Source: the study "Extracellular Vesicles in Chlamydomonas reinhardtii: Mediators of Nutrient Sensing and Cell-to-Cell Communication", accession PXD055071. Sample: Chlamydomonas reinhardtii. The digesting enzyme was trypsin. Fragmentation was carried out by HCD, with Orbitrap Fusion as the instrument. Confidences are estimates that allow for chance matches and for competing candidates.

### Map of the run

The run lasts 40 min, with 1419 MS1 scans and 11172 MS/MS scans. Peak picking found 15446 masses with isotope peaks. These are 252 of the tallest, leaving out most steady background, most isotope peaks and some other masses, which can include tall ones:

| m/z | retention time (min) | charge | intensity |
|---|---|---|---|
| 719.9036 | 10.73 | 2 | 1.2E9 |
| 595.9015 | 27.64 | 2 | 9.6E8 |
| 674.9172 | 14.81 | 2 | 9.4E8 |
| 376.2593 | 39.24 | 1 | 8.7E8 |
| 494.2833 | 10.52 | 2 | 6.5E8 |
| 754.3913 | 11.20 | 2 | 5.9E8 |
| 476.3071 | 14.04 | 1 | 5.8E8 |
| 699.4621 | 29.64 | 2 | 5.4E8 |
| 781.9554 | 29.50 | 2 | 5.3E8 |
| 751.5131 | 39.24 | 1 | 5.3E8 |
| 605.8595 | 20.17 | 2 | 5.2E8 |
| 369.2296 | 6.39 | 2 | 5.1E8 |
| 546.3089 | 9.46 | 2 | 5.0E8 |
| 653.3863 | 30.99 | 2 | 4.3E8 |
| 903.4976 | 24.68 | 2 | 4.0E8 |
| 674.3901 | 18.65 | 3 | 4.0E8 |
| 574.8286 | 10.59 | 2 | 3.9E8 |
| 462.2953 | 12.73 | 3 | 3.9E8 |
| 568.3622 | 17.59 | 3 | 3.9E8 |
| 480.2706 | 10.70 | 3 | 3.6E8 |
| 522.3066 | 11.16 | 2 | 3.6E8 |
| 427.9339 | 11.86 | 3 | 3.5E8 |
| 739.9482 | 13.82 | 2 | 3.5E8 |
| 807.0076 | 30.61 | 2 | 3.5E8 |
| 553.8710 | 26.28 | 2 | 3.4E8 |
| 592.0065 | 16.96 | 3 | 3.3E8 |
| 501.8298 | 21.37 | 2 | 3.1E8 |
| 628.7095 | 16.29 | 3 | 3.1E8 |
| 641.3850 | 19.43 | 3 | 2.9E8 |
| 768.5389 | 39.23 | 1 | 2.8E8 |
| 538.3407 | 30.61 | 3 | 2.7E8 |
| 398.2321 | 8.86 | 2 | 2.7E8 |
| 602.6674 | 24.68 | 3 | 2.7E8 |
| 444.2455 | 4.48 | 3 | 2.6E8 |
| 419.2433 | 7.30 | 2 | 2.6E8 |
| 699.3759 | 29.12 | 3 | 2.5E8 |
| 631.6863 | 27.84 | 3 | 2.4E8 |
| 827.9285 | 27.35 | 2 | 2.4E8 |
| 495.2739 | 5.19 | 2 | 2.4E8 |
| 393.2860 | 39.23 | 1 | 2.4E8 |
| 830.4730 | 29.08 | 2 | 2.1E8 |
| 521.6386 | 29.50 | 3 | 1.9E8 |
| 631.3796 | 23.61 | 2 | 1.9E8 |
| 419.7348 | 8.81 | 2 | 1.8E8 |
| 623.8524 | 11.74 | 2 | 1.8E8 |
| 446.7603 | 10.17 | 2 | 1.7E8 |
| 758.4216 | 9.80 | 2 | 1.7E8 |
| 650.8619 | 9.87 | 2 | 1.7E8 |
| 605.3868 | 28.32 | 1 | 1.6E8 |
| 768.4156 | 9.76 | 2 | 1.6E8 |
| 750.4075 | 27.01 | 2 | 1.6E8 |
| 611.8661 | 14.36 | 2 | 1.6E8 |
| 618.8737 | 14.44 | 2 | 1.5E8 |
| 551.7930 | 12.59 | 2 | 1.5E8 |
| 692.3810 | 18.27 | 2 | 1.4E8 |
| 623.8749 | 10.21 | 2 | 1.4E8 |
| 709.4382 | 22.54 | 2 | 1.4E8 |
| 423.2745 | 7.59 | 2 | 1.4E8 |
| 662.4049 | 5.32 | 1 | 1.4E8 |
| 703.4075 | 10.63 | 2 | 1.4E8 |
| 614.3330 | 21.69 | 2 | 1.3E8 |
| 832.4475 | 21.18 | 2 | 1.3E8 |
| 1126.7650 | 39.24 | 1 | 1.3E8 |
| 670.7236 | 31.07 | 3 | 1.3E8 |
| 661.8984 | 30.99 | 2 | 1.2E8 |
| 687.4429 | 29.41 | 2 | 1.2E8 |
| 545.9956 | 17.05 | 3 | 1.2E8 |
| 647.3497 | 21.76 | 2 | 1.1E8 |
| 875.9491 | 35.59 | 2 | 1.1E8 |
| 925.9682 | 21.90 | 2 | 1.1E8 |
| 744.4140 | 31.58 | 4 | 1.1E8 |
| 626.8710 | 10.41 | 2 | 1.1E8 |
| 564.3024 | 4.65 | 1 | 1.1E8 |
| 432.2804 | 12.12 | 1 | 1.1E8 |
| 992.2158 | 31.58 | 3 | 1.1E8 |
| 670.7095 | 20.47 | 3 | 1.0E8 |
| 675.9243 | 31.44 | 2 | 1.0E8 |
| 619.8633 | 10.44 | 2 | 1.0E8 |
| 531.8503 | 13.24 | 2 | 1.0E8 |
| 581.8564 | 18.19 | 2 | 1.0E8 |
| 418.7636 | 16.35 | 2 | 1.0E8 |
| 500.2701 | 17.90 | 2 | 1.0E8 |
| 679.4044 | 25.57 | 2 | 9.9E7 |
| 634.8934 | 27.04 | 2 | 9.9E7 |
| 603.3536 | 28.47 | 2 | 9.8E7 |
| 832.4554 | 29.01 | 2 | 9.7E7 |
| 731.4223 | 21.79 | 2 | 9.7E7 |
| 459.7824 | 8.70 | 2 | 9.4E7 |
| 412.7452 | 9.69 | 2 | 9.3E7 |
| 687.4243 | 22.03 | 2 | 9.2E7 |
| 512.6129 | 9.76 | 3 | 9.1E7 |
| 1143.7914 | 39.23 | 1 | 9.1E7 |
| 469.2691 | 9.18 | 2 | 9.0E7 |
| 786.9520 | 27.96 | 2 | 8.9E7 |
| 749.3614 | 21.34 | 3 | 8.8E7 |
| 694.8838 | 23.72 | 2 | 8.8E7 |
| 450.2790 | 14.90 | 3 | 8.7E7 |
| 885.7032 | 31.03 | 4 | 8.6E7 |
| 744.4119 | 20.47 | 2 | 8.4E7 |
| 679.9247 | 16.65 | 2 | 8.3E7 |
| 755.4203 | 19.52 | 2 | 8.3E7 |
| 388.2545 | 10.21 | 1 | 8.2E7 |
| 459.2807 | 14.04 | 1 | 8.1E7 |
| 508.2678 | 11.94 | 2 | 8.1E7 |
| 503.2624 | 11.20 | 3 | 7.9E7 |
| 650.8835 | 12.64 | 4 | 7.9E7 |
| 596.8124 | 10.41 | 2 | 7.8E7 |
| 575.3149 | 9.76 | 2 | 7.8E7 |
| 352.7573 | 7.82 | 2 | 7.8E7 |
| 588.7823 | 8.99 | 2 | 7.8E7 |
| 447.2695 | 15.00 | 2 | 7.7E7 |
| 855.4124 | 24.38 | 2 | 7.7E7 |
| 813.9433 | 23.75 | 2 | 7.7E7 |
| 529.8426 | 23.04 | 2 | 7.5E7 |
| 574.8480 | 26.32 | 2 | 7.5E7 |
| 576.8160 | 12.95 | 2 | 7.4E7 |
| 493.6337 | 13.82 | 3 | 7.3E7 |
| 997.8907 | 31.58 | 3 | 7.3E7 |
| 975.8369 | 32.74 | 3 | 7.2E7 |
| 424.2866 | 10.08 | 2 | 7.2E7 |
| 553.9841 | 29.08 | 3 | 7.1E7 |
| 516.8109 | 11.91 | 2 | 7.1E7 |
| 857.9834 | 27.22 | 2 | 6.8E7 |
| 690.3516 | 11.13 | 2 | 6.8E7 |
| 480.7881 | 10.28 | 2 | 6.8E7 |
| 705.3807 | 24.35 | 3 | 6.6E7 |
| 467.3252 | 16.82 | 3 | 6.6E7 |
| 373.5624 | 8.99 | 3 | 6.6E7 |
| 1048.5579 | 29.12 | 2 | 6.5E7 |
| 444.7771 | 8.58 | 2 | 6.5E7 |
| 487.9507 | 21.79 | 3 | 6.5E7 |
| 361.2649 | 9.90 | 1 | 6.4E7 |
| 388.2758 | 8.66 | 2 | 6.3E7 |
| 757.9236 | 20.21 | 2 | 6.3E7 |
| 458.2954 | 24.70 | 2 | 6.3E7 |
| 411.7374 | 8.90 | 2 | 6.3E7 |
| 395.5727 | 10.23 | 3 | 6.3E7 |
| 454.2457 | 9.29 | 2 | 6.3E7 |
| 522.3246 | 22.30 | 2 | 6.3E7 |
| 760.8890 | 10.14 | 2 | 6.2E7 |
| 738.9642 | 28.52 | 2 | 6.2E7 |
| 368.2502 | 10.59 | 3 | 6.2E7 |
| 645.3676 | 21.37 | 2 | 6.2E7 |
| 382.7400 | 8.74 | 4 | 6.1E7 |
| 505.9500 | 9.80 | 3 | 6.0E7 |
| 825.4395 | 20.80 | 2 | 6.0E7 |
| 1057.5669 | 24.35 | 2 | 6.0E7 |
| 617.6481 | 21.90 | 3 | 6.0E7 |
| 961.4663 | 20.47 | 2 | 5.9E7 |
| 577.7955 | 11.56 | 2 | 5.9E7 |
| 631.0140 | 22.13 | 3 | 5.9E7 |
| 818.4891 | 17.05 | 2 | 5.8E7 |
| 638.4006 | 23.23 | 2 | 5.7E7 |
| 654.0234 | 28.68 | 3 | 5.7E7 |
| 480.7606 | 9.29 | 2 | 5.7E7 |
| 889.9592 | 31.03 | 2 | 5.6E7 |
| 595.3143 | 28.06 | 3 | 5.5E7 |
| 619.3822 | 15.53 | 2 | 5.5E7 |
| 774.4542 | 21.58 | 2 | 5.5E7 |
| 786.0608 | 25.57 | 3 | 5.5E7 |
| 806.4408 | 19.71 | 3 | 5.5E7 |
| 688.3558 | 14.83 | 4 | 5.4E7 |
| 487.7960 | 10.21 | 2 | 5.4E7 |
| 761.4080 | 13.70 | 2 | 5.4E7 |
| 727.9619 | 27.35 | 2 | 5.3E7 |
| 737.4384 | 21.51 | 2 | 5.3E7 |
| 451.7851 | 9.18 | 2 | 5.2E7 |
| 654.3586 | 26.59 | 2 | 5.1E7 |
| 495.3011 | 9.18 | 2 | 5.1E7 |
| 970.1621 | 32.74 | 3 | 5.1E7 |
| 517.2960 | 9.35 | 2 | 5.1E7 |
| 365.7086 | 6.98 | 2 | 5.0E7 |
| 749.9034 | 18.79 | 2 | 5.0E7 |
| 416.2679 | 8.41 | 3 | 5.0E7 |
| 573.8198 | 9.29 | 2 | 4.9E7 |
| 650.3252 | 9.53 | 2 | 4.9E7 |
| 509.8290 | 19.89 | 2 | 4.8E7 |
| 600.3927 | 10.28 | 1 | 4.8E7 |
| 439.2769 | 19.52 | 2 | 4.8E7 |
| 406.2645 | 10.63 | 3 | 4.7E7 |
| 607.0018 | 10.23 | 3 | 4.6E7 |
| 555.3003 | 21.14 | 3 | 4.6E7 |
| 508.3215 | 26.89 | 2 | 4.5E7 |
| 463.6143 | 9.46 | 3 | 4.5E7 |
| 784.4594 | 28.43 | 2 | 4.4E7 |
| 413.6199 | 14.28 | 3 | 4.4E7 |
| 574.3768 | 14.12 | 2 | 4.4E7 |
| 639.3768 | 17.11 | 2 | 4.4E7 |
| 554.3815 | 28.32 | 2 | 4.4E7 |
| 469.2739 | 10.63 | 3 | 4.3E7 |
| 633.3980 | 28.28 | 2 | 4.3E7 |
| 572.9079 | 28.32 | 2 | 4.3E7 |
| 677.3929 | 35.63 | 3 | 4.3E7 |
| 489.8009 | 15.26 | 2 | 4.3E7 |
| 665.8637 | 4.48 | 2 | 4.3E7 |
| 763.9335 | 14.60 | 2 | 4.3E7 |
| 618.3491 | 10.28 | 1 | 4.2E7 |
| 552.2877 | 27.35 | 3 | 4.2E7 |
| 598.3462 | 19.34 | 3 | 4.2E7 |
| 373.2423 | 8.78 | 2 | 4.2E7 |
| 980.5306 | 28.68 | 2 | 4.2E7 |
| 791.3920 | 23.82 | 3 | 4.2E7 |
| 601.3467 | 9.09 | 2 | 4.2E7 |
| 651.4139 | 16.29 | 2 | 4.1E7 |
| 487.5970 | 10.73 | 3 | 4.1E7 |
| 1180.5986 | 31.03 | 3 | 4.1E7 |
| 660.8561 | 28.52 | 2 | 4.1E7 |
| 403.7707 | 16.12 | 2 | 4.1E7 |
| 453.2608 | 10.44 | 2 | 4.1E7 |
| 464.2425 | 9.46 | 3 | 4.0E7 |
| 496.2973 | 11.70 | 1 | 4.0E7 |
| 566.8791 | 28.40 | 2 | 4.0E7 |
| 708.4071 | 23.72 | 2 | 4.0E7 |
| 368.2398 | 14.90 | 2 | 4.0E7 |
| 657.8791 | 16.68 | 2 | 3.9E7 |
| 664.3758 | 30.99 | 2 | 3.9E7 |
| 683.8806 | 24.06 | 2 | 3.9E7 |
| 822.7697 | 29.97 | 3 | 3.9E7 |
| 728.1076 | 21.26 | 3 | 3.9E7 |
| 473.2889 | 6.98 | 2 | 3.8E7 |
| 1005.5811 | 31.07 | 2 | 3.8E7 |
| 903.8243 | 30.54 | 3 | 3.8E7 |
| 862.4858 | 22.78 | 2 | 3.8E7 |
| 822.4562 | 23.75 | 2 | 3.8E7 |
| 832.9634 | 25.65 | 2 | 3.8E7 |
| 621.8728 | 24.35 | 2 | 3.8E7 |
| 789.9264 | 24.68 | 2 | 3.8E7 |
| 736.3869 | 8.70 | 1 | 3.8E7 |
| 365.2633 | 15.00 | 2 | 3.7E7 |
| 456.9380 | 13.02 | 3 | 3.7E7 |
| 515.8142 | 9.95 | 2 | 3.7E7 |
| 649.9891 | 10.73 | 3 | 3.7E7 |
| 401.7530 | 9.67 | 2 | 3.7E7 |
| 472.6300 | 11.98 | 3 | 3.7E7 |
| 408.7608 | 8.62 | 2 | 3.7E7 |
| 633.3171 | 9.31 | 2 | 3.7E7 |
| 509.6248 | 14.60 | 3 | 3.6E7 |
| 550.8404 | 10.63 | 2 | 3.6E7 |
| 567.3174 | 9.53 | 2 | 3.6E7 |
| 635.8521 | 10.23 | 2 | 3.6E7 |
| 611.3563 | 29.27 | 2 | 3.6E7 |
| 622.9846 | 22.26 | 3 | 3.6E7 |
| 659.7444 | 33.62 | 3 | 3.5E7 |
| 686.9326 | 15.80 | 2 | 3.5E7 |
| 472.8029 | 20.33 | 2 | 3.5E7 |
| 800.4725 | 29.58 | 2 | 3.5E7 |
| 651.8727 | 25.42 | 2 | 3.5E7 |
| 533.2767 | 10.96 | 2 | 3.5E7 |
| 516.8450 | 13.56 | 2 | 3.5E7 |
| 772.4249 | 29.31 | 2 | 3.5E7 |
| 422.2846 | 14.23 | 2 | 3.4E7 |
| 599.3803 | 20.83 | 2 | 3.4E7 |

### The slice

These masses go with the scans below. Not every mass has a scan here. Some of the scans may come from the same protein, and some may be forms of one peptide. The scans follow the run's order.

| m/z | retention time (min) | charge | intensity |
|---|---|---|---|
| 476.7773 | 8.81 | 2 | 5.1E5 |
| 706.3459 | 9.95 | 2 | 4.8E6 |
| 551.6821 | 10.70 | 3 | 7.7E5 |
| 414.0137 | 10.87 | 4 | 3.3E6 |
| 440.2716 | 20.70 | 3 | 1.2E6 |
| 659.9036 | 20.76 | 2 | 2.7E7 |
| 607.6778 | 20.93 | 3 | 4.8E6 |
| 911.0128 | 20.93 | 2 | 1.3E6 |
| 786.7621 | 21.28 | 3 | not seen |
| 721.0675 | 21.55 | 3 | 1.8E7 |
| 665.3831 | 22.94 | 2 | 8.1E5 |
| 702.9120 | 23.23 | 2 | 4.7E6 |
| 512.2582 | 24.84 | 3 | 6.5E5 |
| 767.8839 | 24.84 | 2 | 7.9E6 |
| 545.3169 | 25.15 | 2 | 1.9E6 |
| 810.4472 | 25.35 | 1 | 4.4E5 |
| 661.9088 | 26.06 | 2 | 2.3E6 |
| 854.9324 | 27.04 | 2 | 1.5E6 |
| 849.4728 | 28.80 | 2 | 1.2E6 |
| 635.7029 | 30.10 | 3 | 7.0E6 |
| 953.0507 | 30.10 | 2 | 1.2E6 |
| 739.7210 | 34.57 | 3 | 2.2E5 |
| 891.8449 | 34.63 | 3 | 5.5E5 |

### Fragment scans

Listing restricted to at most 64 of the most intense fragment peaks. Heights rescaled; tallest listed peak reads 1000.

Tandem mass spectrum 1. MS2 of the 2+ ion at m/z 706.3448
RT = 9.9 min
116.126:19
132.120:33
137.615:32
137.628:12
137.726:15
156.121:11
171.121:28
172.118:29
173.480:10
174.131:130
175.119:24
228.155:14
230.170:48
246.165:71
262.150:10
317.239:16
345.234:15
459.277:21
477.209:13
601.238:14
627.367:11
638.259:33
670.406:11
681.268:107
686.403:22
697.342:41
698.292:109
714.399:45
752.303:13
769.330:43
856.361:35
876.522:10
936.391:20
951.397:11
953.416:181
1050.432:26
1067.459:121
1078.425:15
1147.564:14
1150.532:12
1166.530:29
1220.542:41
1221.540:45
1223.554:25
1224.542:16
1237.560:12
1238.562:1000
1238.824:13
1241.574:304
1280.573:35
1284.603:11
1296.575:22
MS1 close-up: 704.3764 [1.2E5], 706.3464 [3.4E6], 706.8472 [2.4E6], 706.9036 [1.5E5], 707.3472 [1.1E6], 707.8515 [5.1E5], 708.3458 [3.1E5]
Peak identities: no assignments
Best match: not identified

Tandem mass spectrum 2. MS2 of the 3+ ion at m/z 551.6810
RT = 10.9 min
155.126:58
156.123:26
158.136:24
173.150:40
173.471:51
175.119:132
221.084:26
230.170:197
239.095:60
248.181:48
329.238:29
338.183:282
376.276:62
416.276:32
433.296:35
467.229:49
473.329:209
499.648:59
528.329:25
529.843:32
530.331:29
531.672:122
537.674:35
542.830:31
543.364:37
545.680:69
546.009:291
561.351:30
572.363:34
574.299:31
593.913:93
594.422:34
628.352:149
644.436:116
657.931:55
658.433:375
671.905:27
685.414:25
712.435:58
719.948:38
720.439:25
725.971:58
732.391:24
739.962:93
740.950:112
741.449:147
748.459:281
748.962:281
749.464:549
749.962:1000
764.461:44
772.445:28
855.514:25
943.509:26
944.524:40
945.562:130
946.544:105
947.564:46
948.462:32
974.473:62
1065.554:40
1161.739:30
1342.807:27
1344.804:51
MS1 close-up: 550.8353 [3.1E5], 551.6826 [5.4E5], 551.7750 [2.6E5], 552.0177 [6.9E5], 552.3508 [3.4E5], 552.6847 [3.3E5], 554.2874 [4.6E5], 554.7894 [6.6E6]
Peak identities:
- y1, 175.119
- tag ion, 230.170
- y2, 338.183
- y3, 467.229
- precursor-H2O+++, 545.680
- precursor-NH3+++, 546.009
- b4++, 593.913
- b5++, 658.433
- b6++, 739.962
Best match: (tmt)-K(tmt)LK(tmt)EEYR, medium, 75%; something unlisted, very low, 25%

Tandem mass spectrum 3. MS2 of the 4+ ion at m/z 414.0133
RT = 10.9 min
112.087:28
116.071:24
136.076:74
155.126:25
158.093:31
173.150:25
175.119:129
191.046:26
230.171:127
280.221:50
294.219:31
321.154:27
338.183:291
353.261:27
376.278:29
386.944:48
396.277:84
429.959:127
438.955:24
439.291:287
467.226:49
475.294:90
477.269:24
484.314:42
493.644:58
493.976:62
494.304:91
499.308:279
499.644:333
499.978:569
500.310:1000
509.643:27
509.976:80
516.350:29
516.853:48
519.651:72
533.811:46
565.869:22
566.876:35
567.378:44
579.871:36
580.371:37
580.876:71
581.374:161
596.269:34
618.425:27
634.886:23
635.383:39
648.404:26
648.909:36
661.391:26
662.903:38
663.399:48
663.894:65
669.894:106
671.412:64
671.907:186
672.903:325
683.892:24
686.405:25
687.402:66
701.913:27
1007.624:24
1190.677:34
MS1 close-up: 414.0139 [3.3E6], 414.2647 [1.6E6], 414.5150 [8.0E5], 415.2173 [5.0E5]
Peak identities:
- R-NH3 immonium, 112.087
- Y immonium, 136.076
- y1-NH3, 158.093
- y1, 175.119
- tag ion, 230.171
- b1++, 294.219
- y2-NH3, 321.154
- y2, 338.183
- b3+++, 353.261
- b4+++, 396.277
- b5+++, 439.291
- y3, 467.226
- y5++, 477.269
- b6+++, 493.644
- b6+++ iso1, 493.976
- y6++, 533.811
- y4, 596.269
Best match: (tmt)-K(tmt)LK(tmt)EEYR, high, 99%

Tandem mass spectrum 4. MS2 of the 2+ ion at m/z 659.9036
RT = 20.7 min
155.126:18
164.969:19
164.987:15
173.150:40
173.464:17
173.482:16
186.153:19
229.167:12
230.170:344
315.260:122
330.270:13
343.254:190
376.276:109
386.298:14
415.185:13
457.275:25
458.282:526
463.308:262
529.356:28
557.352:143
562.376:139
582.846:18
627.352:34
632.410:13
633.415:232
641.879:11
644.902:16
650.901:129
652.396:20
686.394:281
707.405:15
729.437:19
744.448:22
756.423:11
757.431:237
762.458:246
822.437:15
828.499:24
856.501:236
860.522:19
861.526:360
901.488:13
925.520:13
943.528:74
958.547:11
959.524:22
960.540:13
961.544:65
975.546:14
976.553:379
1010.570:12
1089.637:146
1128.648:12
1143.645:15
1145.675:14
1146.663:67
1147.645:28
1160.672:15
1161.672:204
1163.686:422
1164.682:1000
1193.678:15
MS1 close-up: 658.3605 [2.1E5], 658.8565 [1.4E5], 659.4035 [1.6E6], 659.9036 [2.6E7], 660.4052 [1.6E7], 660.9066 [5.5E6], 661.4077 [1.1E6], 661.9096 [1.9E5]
Peak identities:
- tag ion, 230.170
- a1, 315.260
- b1, 343.254
- y1, 376.276
- internal DVEA, 415.185
- b2, 458.282
- y2, 463.308
- a3, 529.356
- b3, 557.352
- y3, 562.376
- y4, 633.415
- precursor-H2O++, 650.901
- b4, 686.394
- a5, 729.437
- y5-H2O, 744.448
- b5, 757.431
- y5, 762.458
- a6, 828.499
- b6, 856.501
- y6, 861.526
- b7-H2O, 925.520
- b7, 943.528
- y7-H2O, 958.547
- y7-NH3, 959.524
- y7, 976.553
Best match: (tmt)-IDVEAVSK(tmt), high, 99%

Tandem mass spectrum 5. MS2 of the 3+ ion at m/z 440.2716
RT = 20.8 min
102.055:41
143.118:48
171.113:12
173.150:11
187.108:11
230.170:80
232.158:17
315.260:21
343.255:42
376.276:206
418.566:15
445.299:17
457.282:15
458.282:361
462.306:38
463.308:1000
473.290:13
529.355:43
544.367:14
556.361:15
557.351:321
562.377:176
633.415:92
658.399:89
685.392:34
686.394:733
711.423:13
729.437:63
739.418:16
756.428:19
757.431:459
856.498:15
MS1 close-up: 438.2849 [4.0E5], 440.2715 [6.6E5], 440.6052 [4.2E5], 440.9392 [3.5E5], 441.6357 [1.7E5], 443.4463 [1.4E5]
Same neutral mass as scan 4, at another charge and at about the same time. Shared peaks include scan 4's b3, b4, b5, b6, y1, y2, y3 and y4.
Peak identities:
- E immonium, 102.055
- internal AV-CO, 143.118
- internal AV, 171.113
- internal VS, 187.108
- tag ion, 230.170
- y2++, 232.158
- a1, 315.260
- b1, 343.255
- y1, 376.276
- y2-H2O, 445.299
- b2, 458.282
- y2, 463.308
- a3, 529.355
- y3-H2O, 544.367
- b3, 557.351
- y3, 562.377
- y4, 633.415
- a4, 658.399
- b4, 686.394
- a5, 729.437
- b5-H2O, 739.418
- b5, 757.431
- b6, 856.498
Best match: (tmt)-IDVEAVSK(tmt), high, 99%

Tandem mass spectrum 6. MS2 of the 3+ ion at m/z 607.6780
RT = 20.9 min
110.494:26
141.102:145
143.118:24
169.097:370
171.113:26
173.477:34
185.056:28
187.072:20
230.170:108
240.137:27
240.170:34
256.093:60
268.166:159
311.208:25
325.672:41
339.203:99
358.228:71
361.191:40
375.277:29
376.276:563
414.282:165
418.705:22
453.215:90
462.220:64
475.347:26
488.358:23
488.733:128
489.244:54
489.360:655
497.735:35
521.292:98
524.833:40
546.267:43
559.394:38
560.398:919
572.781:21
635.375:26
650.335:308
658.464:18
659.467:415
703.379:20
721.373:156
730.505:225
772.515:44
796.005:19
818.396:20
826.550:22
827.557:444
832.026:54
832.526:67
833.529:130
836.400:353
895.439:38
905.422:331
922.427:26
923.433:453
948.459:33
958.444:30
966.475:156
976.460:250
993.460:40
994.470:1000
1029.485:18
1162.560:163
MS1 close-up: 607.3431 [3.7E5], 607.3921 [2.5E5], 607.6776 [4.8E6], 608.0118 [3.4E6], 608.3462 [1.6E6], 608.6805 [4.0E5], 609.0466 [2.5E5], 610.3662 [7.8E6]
Peak identities:
- internal AP-CO, 141.102
- internal AV-CO, 143.118
- internal AP, 169.097
- internal AV, 171.113
- internal AD, 187.072
- tag ion, 230.170
- internal APA, 240.137
- internal PAV, 268.166
- internal APAV, 339.203
- b1, 358.228
- y1, 376.276
- y6++, 414.282
- y2, 489.360
- b2, 521.292
- y3, 560.398
- b3, 650.335
- y4, 659.467
- b4, 721.373
- y5, 730.505
- b5-H2O, 818.396
- y6, 827.557
- b5, 836.400
- a6, 895.439
- b6-H2O, 905.422
- b6, 923.433
- a7, 966.475
- b7-H2O, 976.460
- b7, 994.470
- b9, 1162.560
Best match: (tmt)-QYEADSAPAVALK(tmt), high, 99%

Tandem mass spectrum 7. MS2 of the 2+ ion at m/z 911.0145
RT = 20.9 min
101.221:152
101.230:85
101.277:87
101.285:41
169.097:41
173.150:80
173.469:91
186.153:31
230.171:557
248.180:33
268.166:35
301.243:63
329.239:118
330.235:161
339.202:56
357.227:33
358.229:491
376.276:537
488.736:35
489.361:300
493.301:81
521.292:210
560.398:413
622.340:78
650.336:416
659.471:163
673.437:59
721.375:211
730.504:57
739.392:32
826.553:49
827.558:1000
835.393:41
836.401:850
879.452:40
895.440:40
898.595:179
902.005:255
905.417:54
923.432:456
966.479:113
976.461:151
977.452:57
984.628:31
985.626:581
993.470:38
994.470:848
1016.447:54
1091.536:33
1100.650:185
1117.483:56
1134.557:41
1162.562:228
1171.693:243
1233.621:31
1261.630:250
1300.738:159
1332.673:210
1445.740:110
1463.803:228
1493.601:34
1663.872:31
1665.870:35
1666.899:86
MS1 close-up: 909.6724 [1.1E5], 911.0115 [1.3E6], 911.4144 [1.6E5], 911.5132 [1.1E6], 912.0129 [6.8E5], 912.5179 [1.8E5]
The same neutral mass as scan 6, in a different charge state and at about the same time. Shared peaks include that scan's b7, b9, y1, y2, y3, y4, y5 and y6.
Peak identities:
- internal AP, 169.097
- tag ion, 230.171
- internal PAV, 268.166
- a1, 330.235
- internal APAV, 339.202
- b1, 358.229
- y1, 376.276
- y2, 489.361
- a2, 493.301
- b2, 521.292
- y3, 560.398
- a3, 622.340
- b3, 650.336
- y4, 659.471
- b4, 721.375
- y5, 730.504
- y6, 827.558
- b5, 836.401
- a6, 895.440
- y7, 898.595
- precursor-H2O++, 902.005
- b6-H2O, 905.417
- b6, 923.432
- a7, 966.479
- b7-H2O, 976.461
- b7-NH3, 977.452
- y8, 985.626
- b7, 994.470
- y9, 1100.650
- b9, 1162.562
- y10, 1171.693
- b10, 1261.630
- y11, 1300.738
- b11, 1332.673
- b12, 1445.740
- y12, 1463.803
Best match: (tmt)-QYEADSAPAVALK(tmt), high, 99%

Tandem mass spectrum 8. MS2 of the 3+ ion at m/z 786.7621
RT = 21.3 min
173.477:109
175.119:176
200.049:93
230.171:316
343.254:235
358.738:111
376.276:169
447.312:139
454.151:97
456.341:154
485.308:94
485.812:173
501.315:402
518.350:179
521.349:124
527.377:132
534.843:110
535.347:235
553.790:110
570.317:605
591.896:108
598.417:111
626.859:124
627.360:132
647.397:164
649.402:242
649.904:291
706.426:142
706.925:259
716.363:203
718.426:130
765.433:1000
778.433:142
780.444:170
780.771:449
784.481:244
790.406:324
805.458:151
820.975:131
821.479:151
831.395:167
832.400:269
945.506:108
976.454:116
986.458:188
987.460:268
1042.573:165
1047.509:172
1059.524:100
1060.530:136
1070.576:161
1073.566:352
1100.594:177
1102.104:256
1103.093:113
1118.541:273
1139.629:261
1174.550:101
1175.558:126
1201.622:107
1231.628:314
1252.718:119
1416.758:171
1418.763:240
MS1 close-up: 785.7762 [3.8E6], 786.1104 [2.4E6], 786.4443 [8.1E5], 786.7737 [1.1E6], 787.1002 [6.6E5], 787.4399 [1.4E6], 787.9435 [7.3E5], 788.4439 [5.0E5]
Peak identities:
- tag ion, 230.171
- y1, 376.276
- y2, 447.312
- y3, 518.350
- y9++, 553.790
- b8++, 570.317
- b9++, 626.859
- b9++ iso1, 627.360
- y4, 647.397
- y5, 718.426
- precursor-CH4SO+++, 765.433
- y6, 805.458
- y9-CH4SO, 1042.573
- b8, 1139.629
- b9, 1252.718
Best match: (tmt)-EVRPALEDLPGM(ox)SAEAAK(tmt), fairly high, 90%

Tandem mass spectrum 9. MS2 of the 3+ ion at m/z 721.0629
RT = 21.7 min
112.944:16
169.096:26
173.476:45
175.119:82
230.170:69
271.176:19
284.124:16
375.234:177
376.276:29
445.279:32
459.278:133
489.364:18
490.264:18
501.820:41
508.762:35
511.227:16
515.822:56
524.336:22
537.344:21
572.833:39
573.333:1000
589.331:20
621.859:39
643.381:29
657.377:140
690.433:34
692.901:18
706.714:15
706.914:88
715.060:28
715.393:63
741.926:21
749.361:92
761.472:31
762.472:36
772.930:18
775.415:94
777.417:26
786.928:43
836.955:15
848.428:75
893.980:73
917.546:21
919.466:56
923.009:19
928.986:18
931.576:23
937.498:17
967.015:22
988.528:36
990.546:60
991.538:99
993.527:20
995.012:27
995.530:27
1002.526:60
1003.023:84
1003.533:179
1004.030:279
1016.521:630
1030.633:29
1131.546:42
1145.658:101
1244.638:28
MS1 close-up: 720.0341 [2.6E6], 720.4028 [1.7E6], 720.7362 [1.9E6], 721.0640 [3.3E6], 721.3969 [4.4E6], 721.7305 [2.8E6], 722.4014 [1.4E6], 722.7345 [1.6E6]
Peak identities:
- internal PA, 169.096
- y1, 175.119
- tag ion, 230.170
- y2-NH3, 271.176
- internal DPA, 284.124
- y3, 375.234
- b5++, 459.278
- y4, 490.264
- y9++, 508.762
- b6++, 515.822
- b7++, 573.333
- y5, 589.331
- b8++, 621.859
- b9++, 657.377
- b10++, 706.914
- precursor-H2O+++, 715.060
- precursor-NH3+++, 715.393
- y6, 749.361
- b11++, 786.928
- y7, 848.428
- b13++, 893.980
- b5, 917.546
- y8, 919.466
- b14-NH3++, 928.986
- b14++, 937.498
- y9, 1016.521
- b6, 1030.633
- y10, 1131.546
- b7, 1145.658
- y11, 1244.638
Best match: (tmt)-SK(tmt)GGELDPAVC(cam)VDSLR, high, 99%

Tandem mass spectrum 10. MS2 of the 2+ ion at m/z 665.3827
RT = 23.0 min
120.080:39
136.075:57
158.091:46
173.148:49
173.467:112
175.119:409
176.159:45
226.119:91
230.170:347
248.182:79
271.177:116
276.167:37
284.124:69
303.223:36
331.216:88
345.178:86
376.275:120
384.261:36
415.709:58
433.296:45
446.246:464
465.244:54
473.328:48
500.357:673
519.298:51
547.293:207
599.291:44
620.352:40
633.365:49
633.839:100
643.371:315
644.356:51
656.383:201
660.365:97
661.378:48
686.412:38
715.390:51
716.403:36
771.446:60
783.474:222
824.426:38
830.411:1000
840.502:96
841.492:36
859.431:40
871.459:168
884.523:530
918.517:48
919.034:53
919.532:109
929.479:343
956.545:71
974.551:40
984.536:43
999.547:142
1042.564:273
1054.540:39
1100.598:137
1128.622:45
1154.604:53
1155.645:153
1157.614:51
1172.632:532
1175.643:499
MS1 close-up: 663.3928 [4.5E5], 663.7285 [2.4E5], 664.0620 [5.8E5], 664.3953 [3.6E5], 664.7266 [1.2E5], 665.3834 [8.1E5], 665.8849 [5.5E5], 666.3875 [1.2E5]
Peak identities:
- y1-NH3, 158.091
- y1, 175.119
- tag ion, 230.170
- y2-NH3, 271.177
- internal PAD, 284.124
- a1, 303.223
- b1, 331.216
- y3-NH3, 384.261
- b2, 446.246
- y4, 500.357
- a3, 519.298
- b3, 547.293
- precursor-H2O++, 656.383
- b5, 715.390
- y7, 783.474
- b6, 830.411
- y8, 884.523
- b7, 929.479
- y9, 999.547
- b8, 1042.564
- b9, 1155.645
Best match: (tmt)-TDTPADVLLR, high, 99%

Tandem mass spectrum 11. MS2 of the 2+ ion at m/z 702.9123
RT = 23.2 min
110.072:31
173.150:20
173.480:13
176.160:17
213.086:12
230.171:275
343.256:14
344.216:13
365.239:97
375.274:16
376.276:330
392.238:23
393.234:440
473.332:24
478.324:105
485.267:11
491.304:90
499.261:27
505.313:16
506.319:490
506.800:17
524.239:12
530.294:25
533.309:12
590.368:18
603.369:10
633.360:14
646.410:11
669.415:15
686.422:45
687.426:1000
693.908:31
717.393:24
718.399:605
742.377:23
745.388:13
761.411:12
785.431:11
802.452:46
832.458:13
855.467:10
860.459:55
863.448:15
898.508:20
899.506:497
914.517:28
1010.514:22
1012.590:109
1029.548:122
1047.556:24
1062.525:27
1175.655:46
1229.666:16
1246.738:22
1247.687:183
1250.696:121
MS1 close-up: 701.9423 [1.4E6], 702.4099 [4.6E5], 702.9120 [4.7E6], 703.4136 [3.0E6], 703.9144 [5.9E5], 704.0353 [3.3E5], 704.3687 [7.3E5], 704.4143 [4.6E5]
Peak identities:
- internal PD, 213.086
- tag ion, 230.171
- y4++, 344.216
- a1, 365.239
- y1, 376.276
- b1, 393.234
- a2, 478.324
- y2, 491.304
- b2, 506.319
- y7++, 506.800
- internal PDPVD, 524.239
- y3, 590.368
- b3, 603.369
- y4-H2O, 669.415
- y4, 687.426
- precursor-H2O++, 693.908
- b4, 718.399
- y5-NH3, 785.431
- y5, 802.452
- y6, 899.506
- b6, 914.517
- y7, 1012.590
- b7, 1029.548
Best match: (tmt)-YLPDPVDK(tmt), high, 99%

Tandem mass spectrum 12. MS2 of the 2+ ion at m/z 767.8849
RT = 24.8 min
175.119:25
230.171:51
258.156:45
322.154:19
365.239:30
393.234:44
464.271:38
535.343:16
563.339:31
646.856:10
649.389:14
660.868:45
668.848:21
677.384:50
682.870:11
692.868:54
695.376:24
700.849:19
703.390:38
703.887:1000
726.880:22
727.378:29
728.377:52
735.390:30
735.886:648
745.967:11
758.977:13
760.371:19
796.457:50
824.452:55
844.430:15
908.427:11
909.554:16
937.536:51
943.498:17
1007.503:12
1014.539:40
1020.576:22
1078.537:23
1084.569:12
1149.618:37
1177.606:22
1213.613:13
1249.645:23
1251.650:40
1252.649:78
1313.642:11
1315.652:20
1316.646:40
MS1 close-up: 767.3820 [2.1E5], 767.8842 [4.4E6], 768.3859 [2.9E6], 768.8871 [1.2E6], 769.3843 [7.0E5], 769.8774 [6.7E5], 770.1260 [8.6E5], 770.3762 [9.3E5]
Peak identities:
- y1, 175.119
- tag ion, 230.171
- y2-CH4SO, 258.156
- y2, 322.154
- a1, 365.239
- b1, 393.234
- b2, 464.271
- a3, 535.343
- b3, 563.339
- a4, 649.389
- b4, 677.384
- precursor-CH4SO++, 735.886
- a5, 796.457
- b5, 824.452
- y7-CH4SO, 908.427
- b6, 937.536
- y8-CH4SO, 1007.503
- b7-CH4SO, 1020.576
- y9-CH4SO, 1078.537
- b7, 1084.569
- b8-CH4SO, 1149.618
- b8, 1213.613
Best match: (tmt)-YAVNFLM(ox)EM(ox)R, fairly high, 90%

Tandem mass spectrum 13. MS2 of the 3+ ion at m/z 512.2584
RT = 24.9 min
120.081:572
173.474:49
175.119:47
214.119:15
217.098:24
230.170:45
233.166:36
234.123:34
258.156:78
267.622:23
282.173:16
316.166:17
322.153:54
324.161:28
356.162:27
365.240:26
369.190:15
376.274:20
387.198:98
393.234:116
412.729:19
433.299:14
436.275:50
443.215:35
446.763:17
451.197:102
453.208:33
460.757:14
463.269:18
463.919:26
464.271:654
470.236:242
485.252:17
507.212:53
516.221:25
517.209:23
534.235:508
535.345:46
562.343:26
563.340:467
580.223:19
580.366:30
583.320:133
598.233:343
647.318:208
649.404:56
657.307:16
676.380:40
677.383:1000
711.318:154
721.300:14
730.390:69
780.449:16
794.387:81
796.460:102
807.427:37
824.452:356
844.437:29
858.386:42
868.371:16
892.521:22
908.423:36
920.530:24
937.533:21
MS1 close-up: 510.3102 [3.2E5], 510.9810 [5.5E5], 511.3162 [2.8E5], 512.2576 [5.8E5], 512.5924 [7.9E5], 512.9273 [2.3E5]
Same neutral mass as scan 12, in a different charge state and at about the same time. The peaks in common include scan 12's b1, b2, b3, b4, b5, b6, y1 and y2.
Peak identities:
- F immonium, 120.081
- y1, 175.119
- internal VN, 214.119
- y3-H2O++, 217.098
- tag ion, 230.170
- y2-CH4SO, 258.156
- y2, 322.153
- y5-CH4SO++, 324.161
- y5++, 356.162
- a1, 365.240
- y3-CH4SO, 387.198
- b1, 393.234
- a2, 436.275
- y3, 451.197
- b2, 464.271
- y4-CH4SO, 534.235
- a3, 535.345
- b3, 563.340
- y4-H2O, 580.223
- y4, 598.233
- y5-CH4SO, 647.318
- b4, 677.383
- y5, 711.318
- y6-CH4SO, 794.387
- a5, 796.460
- b5-NH3, 807.427
- b5, 824.452
- y6, 858.386
- b6, 937.533
Best match: (tmt)-YAVNFLM(ox)EM(ox)R, high, 99%

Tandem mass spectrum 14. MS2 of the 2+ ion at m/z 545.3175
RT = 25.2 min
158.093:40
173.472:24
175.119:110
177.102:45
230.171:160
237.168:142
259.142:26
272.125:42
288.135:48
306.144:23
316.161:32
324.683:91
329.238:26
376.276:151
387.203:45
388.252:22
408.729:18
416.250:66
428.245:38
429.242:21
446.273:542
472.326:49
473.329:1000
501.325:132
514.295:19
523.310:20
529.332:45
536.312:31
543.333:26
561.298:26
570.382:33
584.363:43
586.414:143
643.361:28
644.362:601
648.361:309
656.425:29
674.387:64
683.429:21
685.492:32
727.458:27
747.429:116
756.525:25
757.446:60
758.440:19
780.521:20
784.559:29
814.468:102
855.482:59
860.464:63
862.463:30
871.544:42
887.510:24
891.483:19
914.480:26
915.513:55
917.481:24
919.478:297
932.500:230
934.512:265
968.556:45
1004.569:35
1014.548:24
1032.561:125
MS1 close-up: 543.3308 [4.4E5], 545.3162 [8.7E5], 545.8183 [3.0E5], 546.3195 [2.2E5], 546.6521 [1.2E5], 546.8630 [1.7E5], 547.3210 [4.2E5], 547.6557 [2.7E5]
Peak identities:
- y1-NH3, 158.093
- y1, 175.119
- tag ion, 230.171
- y2-NH3, 259.142
- y3-NH3, 316.161
- a1, 388.252
- b1, 416.250
- y4-NH3, 429.242
- y4, 446.273
- b2, 529.332
- precursor-H2O++, 536.312
- y5, 561.298
- b3, 644.362
- y6, 674.387
- b4, 757.446
- b5, 814.468
- b6, 915.513
Best match: (tmt)-WLDIGTR, high, 99%

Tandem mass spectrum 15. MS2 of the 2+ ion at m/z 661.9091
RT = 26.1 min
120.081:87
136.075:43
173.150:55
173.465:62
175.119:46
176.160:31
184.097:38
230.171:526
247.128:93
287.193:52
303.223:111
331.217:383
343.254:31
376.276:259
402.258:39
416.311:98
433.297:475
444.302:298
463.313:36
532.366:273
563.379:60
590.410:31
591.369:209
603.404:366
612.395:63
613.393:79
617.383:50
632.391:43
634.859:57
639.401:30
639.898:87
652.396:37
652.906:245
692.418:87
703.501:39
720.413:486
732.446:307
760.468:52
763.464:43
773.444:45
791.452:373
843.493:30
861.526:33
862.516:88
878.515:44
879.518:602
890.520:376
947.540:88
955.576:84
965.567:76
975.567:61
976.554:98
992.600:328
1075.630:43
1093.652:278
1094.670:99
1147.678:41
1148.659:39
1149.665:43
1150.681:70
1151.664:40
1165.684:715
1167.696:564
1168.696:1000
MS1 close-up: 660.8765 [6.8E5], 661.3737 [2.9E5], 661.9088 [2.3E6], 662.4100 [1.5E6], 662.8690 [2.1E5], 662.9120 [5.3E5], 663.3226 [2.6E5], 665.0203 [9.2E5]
Peak identities:
- F immonium, 120.081
- tag ion, 230.171
- a1, 303.223
- b1, 331.217
- y1, 376.276
- a2, 416.311
- y2, 433.297
- b2, 444.302
- y3, 532.366
- a3, 563.379
- b3, 591.369
- y4, 603.404
- precursor-H2O++, 652.906
- a4, 692.418
- b4, 720.413
- y5, 732.446
- b5-H2O, 773.444
- b5, 791.452
- y6, 879.518
- b6, 890.520
- b7, 947.540
- y7-NH3, 975.567
- y7, 992.600
Best match: (tmt)-TIFEAVGK(tmt), high, 99%

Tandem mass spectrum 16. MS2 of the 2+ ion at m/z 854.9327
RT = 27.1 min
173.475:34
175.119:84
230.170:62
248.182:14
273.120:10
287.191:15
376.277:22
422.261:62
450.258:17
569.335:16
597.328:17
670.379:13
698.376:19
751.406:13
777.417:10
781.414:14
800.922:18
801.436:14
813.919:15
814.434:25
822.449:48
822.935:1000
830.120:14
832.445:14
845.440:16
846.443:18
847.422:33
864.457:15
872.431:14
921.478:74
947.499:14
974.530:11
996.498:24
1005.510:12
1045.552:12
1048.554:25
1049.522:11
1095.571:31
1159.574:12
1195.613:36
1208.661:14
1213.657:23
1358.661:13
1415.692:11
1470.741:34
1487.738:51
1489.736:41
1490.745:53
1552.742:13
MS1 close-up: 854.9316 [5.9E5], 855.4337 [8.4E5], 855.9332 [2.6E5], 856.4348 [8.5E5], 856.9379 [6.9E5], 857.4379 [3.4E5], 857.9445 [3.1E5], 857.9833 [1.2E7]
Peak identities:
- y1, 175.119
- tag ion, 230.170
- y2-NH3, 273.120
- b1, 287.191
- a2, 422.261
- b2, 450.258
- a3, 569.335
- b3, 597.328
- a4, 670.379
- b4, 698.376
- y6, 777.417
- b5-CH4SO, 781.414
- precursor-CH4SO++, 822.935
- y7-H2O, 846.443
- y7-NH3, 847.422
- y7, 864.457
- y8-CH4SO, 947.499
- b7-CH4SO, 996.498
- b8-CH4SO, 1095.571
- b8, 1159.574
- y10-CH4SO, 1195.613
- b9-CH4SO, 1208.661
Best match: (tmt)-GYFTM(ox)SQVLFDR, high, 99%

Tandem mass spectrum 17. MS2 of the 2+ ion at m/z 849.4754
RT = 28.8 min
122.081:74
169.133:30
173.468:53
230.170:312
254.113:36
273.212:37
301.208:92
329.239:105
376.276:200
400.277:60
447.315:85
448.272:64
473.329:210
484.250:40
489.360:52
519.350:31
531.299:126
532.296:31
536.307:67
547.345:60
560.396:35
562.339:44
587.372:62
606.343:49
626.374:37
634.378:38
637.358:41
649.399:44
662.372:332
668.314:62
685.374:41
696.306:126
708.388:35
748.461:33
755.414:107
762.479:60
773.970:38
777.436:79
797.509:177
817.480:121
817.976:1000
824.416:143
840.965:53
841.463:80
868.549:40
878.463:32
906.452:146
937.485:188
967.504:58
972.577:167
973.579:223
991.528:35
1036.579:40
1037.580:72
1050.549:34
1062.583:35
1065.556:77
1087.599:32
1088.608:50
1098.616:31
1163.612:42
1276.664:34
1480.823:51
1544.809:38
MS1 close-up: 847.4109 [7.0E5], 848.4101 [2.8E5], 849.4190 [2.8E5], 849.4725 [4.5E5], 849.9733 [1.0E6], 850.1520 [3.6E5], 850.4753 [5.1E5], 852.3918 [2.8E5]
Peak identities:
- tag ion, 230.170
- a1, 273.212
- b1, 301.208
- y1, 376.276
- b2, 448.272
- y2, 489.360
- a3, 519.350
- b3, 547.345
- y3, 560.396
- a4, 634.378
- b4, 662.372
- precursor-CH4SO++, 817.480
- precursor-NH3++, 840.965
- precursor-NH3++ iso1, 841.463
- y7-CH4SO, 972.577
- y7, 1036.579
- y8-CH4SO, 1087.599
Best match: (tmt)-AFVDPTMM(ox)ALK(tmt), medium, 80%; (tmt)-AFVDPTM(ox)MALK(tmt), very low, 20%
The peaks do not settle the modification site.

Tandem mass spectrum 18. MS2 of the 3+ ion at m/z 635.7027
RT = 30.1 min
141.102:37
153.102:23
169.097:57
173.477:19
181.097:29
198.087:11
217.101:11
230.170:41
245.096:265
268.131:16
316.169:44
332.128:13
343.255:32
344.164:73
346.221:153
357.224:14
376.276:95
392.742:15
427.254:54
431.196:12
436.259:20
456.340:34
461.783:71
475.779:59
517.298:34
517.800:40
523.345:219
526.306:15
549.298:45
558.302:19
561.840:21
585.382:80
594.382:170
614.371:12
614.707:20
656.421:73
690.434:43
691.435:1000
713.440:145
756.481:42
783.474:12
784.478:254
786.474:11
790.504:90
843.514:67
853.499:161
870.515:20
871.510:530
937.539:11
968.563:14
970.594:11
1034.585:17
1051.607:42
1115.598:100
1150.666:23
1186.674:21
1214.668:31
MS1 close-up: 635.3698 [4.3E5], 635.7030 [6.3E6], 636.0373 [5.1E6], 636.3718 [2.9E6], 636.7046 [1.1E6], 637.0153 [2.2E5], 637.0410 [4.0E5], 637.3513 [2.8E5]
Peak identities:
- internal PA-CO, 141.102
- internal PA, 169.097
- internal PM(ox)-CO, 217.101
- tag ion, 230.170
- internal PM(ox), 245.096
- internal SPM(ox), 332.128
- b1, 343.255
- internal PM(ox)V, 344.164
- y4++, 346.221
- y1, 376.276
- internal SPM(ox)V, 431.196
- b2, 456.340
- y7++, 517.800
- y2, 523.345
- b3, 585.382
- y3, 594.382
- precursor-CH4SO+++, 614.371
- precursor-CH4SO+++ iso1, 614.707
- b4, 656.421
- y4, 691.435
- b5, 713.440
- a6, 756.481
- b6, 784.478
- y5, 790.504
- a7, 843.514
- b7-H2O, 853.499
- b7, 871.510
- y6, 937.539
- b8, 968.563
- y7-CH4SO, 970.594
- y7, 1034.585
- b9, 1115.598
- b10-CH4SO, 1150.666
- a10, 1186.674
- b10, 1214.668
Best match: (tmt)-LLEAGASPM(ox)VPAFK(tmt), high, 99%

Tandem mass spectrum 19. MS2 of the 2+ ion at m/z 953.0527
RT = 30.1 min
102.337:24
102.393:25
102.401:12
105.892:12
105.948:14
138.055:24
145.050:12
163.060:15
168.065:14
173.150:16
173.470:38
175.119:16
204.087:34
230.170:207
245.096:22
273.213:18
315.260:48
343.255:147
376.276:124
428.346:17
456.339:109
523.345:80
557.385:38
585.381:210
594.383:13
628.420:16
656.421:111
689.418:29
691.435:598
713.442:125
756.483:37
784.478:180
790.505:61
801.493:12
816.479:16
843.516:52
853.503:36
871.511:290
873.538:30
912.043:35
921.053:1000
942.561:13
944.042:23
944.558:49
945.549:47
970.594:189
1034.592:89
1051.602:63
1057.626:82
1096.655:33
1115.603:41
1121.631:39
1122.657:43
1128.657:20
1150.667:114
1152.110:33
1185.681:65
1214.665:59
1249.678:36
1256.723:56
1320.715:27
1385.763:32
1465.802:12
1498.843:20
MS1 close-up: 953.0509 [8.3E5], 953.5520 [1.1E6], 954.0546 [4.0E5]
The same neutral mass as scan 18, in a different charge state and at about the same time. Recurring here: that scan's b9, b10, y1, y2, y3, y4, y5 and y7.
Peak identities:
- tag ion, 230.170
- internal PM(ox), 245.096
- a1, 315.260
- b1, 343.255
- y1, 376.276
- a2, 428.346
- b2, 456.339
- y2, 523.345
- a3, 557.385
- b3, 585.381
- y3, 594.383
- a4, 628.420
- b4, 656.421
- y4, 691.435
- b5, 713.442
- a6, 756.483
- b6, 784.478
- y5, 790.505
- a7, 843.516
- b7-H2O, 853.503
- b7, 871.511
- y6-CH4SO, 873.538
- precursor-CH4SO++, 921.053
- precursor-H2O++, 944.042
- y7-CH4SO, 970.594
- y7, 1034.592
- b9-CH4SO, 1051.602
- y8-CH4SO, 1057.626
- b9, 1115.603
- y8, 1121.631
- y9-CH4SO, 1128.657
- b10-CH4SO, 1150.667
- y10-CH4SO, 1185.681
- b10, 1214.665
- y10, 1249.678
- y11-CH4SO, 1256.723
- y11, 1320.715
- y12-CH4SO, 1385.763
- y13-CH4SO, 1498.843
Best match: (tmt)-LLEAGASPM(ox)VPAFK(tmt), high, 99%

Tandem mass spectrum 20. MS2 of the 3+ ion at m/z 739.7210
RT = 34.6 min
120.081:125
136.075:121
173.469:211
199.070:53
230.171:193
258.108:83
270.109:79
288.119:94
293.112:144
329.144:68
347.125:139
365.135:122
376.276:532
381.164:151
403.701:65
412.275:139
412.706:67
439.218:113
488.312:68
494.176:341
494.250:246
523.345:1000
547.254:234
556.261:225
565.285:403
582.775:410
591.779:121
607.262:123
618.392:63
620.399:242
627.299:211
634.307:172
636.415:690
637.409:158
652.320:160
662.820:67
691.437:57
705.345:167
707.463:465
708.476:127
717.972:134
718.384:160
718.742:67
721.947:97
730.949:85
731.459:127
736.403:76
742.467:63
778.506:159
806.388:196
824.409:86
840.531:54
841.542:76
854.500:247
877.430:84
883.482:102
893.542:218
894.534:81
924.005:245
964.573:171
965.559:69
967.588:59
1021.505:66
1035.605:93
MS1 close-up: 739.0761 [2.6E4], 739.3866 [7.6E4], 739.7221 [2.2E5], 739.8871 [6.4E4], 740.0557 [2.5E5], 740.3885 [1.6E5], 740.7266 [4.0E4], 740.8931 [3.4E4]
Peak identities:
- F immonium, 120.081
- tag ion, 230.171
- internal AAD, 258.108
- internal TAD-H2O, 270.109
- internal TAD, 288.119
- internal AAAD, 329.144
- y1, 376.276
- b1, 381.164
- b2, 494.250
- y2, 523.345
- b3, 565.285
- b4-H2O, 634.307
- b4, 652.320
- b5-H2O, 705.345
- y4, 707.463
- y5, 778.506
- b6-H2O, 806.388
- b6, 824.409
- b7-H2O, 877.430
- y6, 893.542
- y7, 964.573
- y8, 1035.605
Best match: (tmt)-C(triox)LASATADTAAADAAIFK(tmt), fairly high, 90%

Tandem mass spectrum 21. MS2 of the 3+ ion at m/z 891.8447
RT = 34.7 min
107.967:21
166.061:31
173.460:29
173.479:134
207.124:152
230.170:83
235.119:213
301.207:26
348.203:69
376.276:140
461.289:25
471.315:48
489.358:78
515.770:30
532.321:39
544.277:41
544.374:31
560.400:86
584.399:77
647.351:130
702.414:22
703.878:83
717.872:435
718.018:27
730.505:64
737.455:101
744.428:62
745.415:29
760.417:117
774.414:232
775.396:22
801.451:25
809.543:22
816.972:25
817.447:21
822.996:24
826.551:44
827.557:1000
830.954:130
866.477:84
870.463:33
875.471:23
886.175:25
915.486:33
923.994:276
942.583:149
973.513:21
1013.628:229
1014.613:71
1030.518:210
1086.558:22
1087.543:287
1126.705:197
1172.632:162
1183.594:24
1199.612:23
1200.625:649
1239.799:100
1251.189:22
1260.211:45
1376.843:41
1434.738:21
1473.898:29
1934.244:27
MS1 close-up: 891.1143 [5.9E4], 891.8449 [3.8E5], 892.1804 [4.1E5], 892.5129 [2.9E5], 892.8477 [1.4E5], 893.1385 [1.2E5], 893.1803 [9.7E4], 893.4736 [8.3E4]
Peak identities:
- internal PH-CO, 207.124
- tag ion, 230.170
- internal PH, 235.119
- b1, 301.207
- internal LPH, 348.203
- y1, 376.276
- internal LPHL, 461.289
- b3, 471.315
- y2, 489.358
- internal PHLIA, 532.321
- y3, 560.400
- b4, 584.399
- internal PHLIAD, 647.351
- b12++, 717.872
- y5, 730.505
- y12++, 737.455
- b5, 744.428
- b13++, 774.414
- b6, 801.451
- y6, 827.557
- b14++, 830.954
- b15++, 866.477
- precursor-NH3+++, 886.175
- b7, 915.486
- b16++, 923.994
- y7, 942.583
- y8, 1013.628
- b8, 1030.518
- b9, 1087.543
- y9, 1126.705
- a10, 1172.632
- b10-NH3, 1183.594
- b10, 1200.625
- y10, 1239.799
- y11, 1376.843
- b12, 1434.738
- y12, 1473.898
Best match: (tmt)-AGLLC(cam)GNDGLPHLIADPGLALK(tmt), high, 99%

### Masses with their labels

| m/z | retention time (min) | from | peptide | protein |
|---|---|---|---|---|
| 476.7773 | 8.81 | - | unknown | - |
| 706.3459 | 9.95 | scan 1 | unknown | - |
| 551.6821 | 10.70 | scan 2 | (tmt)-K(tmt)LK(tmt)EEYR (uncertain) | Flagellar associated protein (A0A2K3CXH6), if the peptide is right |
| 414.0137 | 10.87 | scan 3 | (tmt)-K(tmt)LK(tmt)EEYR | Flagellar associated protein (A0A2K3CXH6) |
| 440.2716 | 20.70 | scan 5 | (tmt)-IDVEAVSK(tmt) | Flagellar associated protein (A0A2K3CXH6) |
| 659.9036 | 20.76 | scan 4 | (tmt)-IDVEAVSK(tmt) | Flagellar associated protein (A0A2K3CXH6) |
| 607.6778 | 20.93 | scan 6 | (tmt)-QYEADSAPAVALK(tmt) | PSAF |
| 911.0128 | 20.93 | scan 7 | (tmt)-QYEADSAPAVALK(tmt) | PSAF |
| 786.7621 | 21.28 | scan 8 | (tmt)-EVRPALEDLPGM(ox)SAEAAK(tmt) | Flagellar associated protein (A0A2K3CXH6) |
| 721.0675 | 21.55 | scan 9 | (tmt)-SK(tmt)GGELDPAVC(cam)VDSLR | Flagellar associated protein (A0A2K3CXH6) |
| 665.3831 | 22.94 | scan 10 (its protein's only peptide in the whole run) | (tmt)-TDTPADVLLR | Phosphodiesterase (A0A2K3E2U1) (rests on one peptide) |
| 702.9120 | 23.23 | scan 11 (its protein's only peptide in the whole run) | (tmt)-YLPDPVDK(tmt) | 4-hydroxy-4-methyl-2-oxoglutarate aldolase (A0A2K3D0A3) (rests on one peptide) |
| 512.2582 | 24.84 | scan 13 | (tmt)-YAVNFLM(ox)EM(ox)R | Flagellar associated protein (A0A2K3CXH6) |
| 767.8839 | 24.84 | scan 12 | (tmt)-YAVNFLM(ox)EM(ox)R | Flagellar associated protein (A0A2K3CXH6) |
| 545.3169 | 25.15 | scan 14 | (tmt)-WLDIGTR | Uncharacterized protein (A8HSY0) |
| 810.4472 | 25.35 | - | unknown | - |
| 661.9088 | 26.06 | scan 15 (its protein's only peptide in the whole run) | (tmt)-TIFEAVGK(tmt) | Pyrroline-5-carboxylate reductase (A8J7M2) (rests on one peptide) |
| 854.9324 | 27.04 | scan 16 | (tmt)-GYFTM(ox)SQVLFDR | Uncharacterized protein (A8HSY0) |
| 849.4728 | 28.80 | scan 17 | (tmt)-AFVDPTMM(ox)ALK(tmt) (site uncertain) | Flagellar associated protein (A0A2K3CXH6) |
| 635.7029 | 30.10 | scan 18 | (tmt)-LLEAGASPM(ox)VPAFK(tmt) | Flagellar associated protein (A0A2K3CXH6) |
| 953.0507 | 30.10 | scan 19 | (tmt)-LLEAGASPM(ox)VPAFK(tmt) | Flagellar associated protein (A0A2K3CXH6) |
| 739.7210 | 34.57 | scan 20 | (tmt)-C(triox)LASATADTAAADAAIFK(tmt) | Flagellar associated protein (A0A2K3CXH6) |
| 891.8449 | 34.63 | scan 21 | (tmt)-AGLLC(cam)GNDGLPHLIADPGLALK(tmt) | PSAF |

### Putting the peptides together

- Scans 3, 4, 5, 8, 9, 12, 13, 17, 18, 19 and 20: 8 peptides of Flagellar associated protein (CHLRE_14g614850v5, A0A2K3CXH6). These scans cover residues 240-253, 276-291, 448-465, 548-555, 1562-1568, 1668-1685, 1698-1708 and 1716-1725 of its 2057 residues. Scan 2 may belong here too.
- Scans 6, 7 and 21: 2 peptides of Photosystem I reaction center subunit III, chloroplastic (PSAF, P12356). These scans cover residues 93-105 and 121-142 of its 227 residues.
- Scans 14 and 16: 2 peptides of Uncharacterized protein (CHLRE_13g573900v5, A8HSY0). These scans cover residues 113-124 and 599-605 of its 713 residues.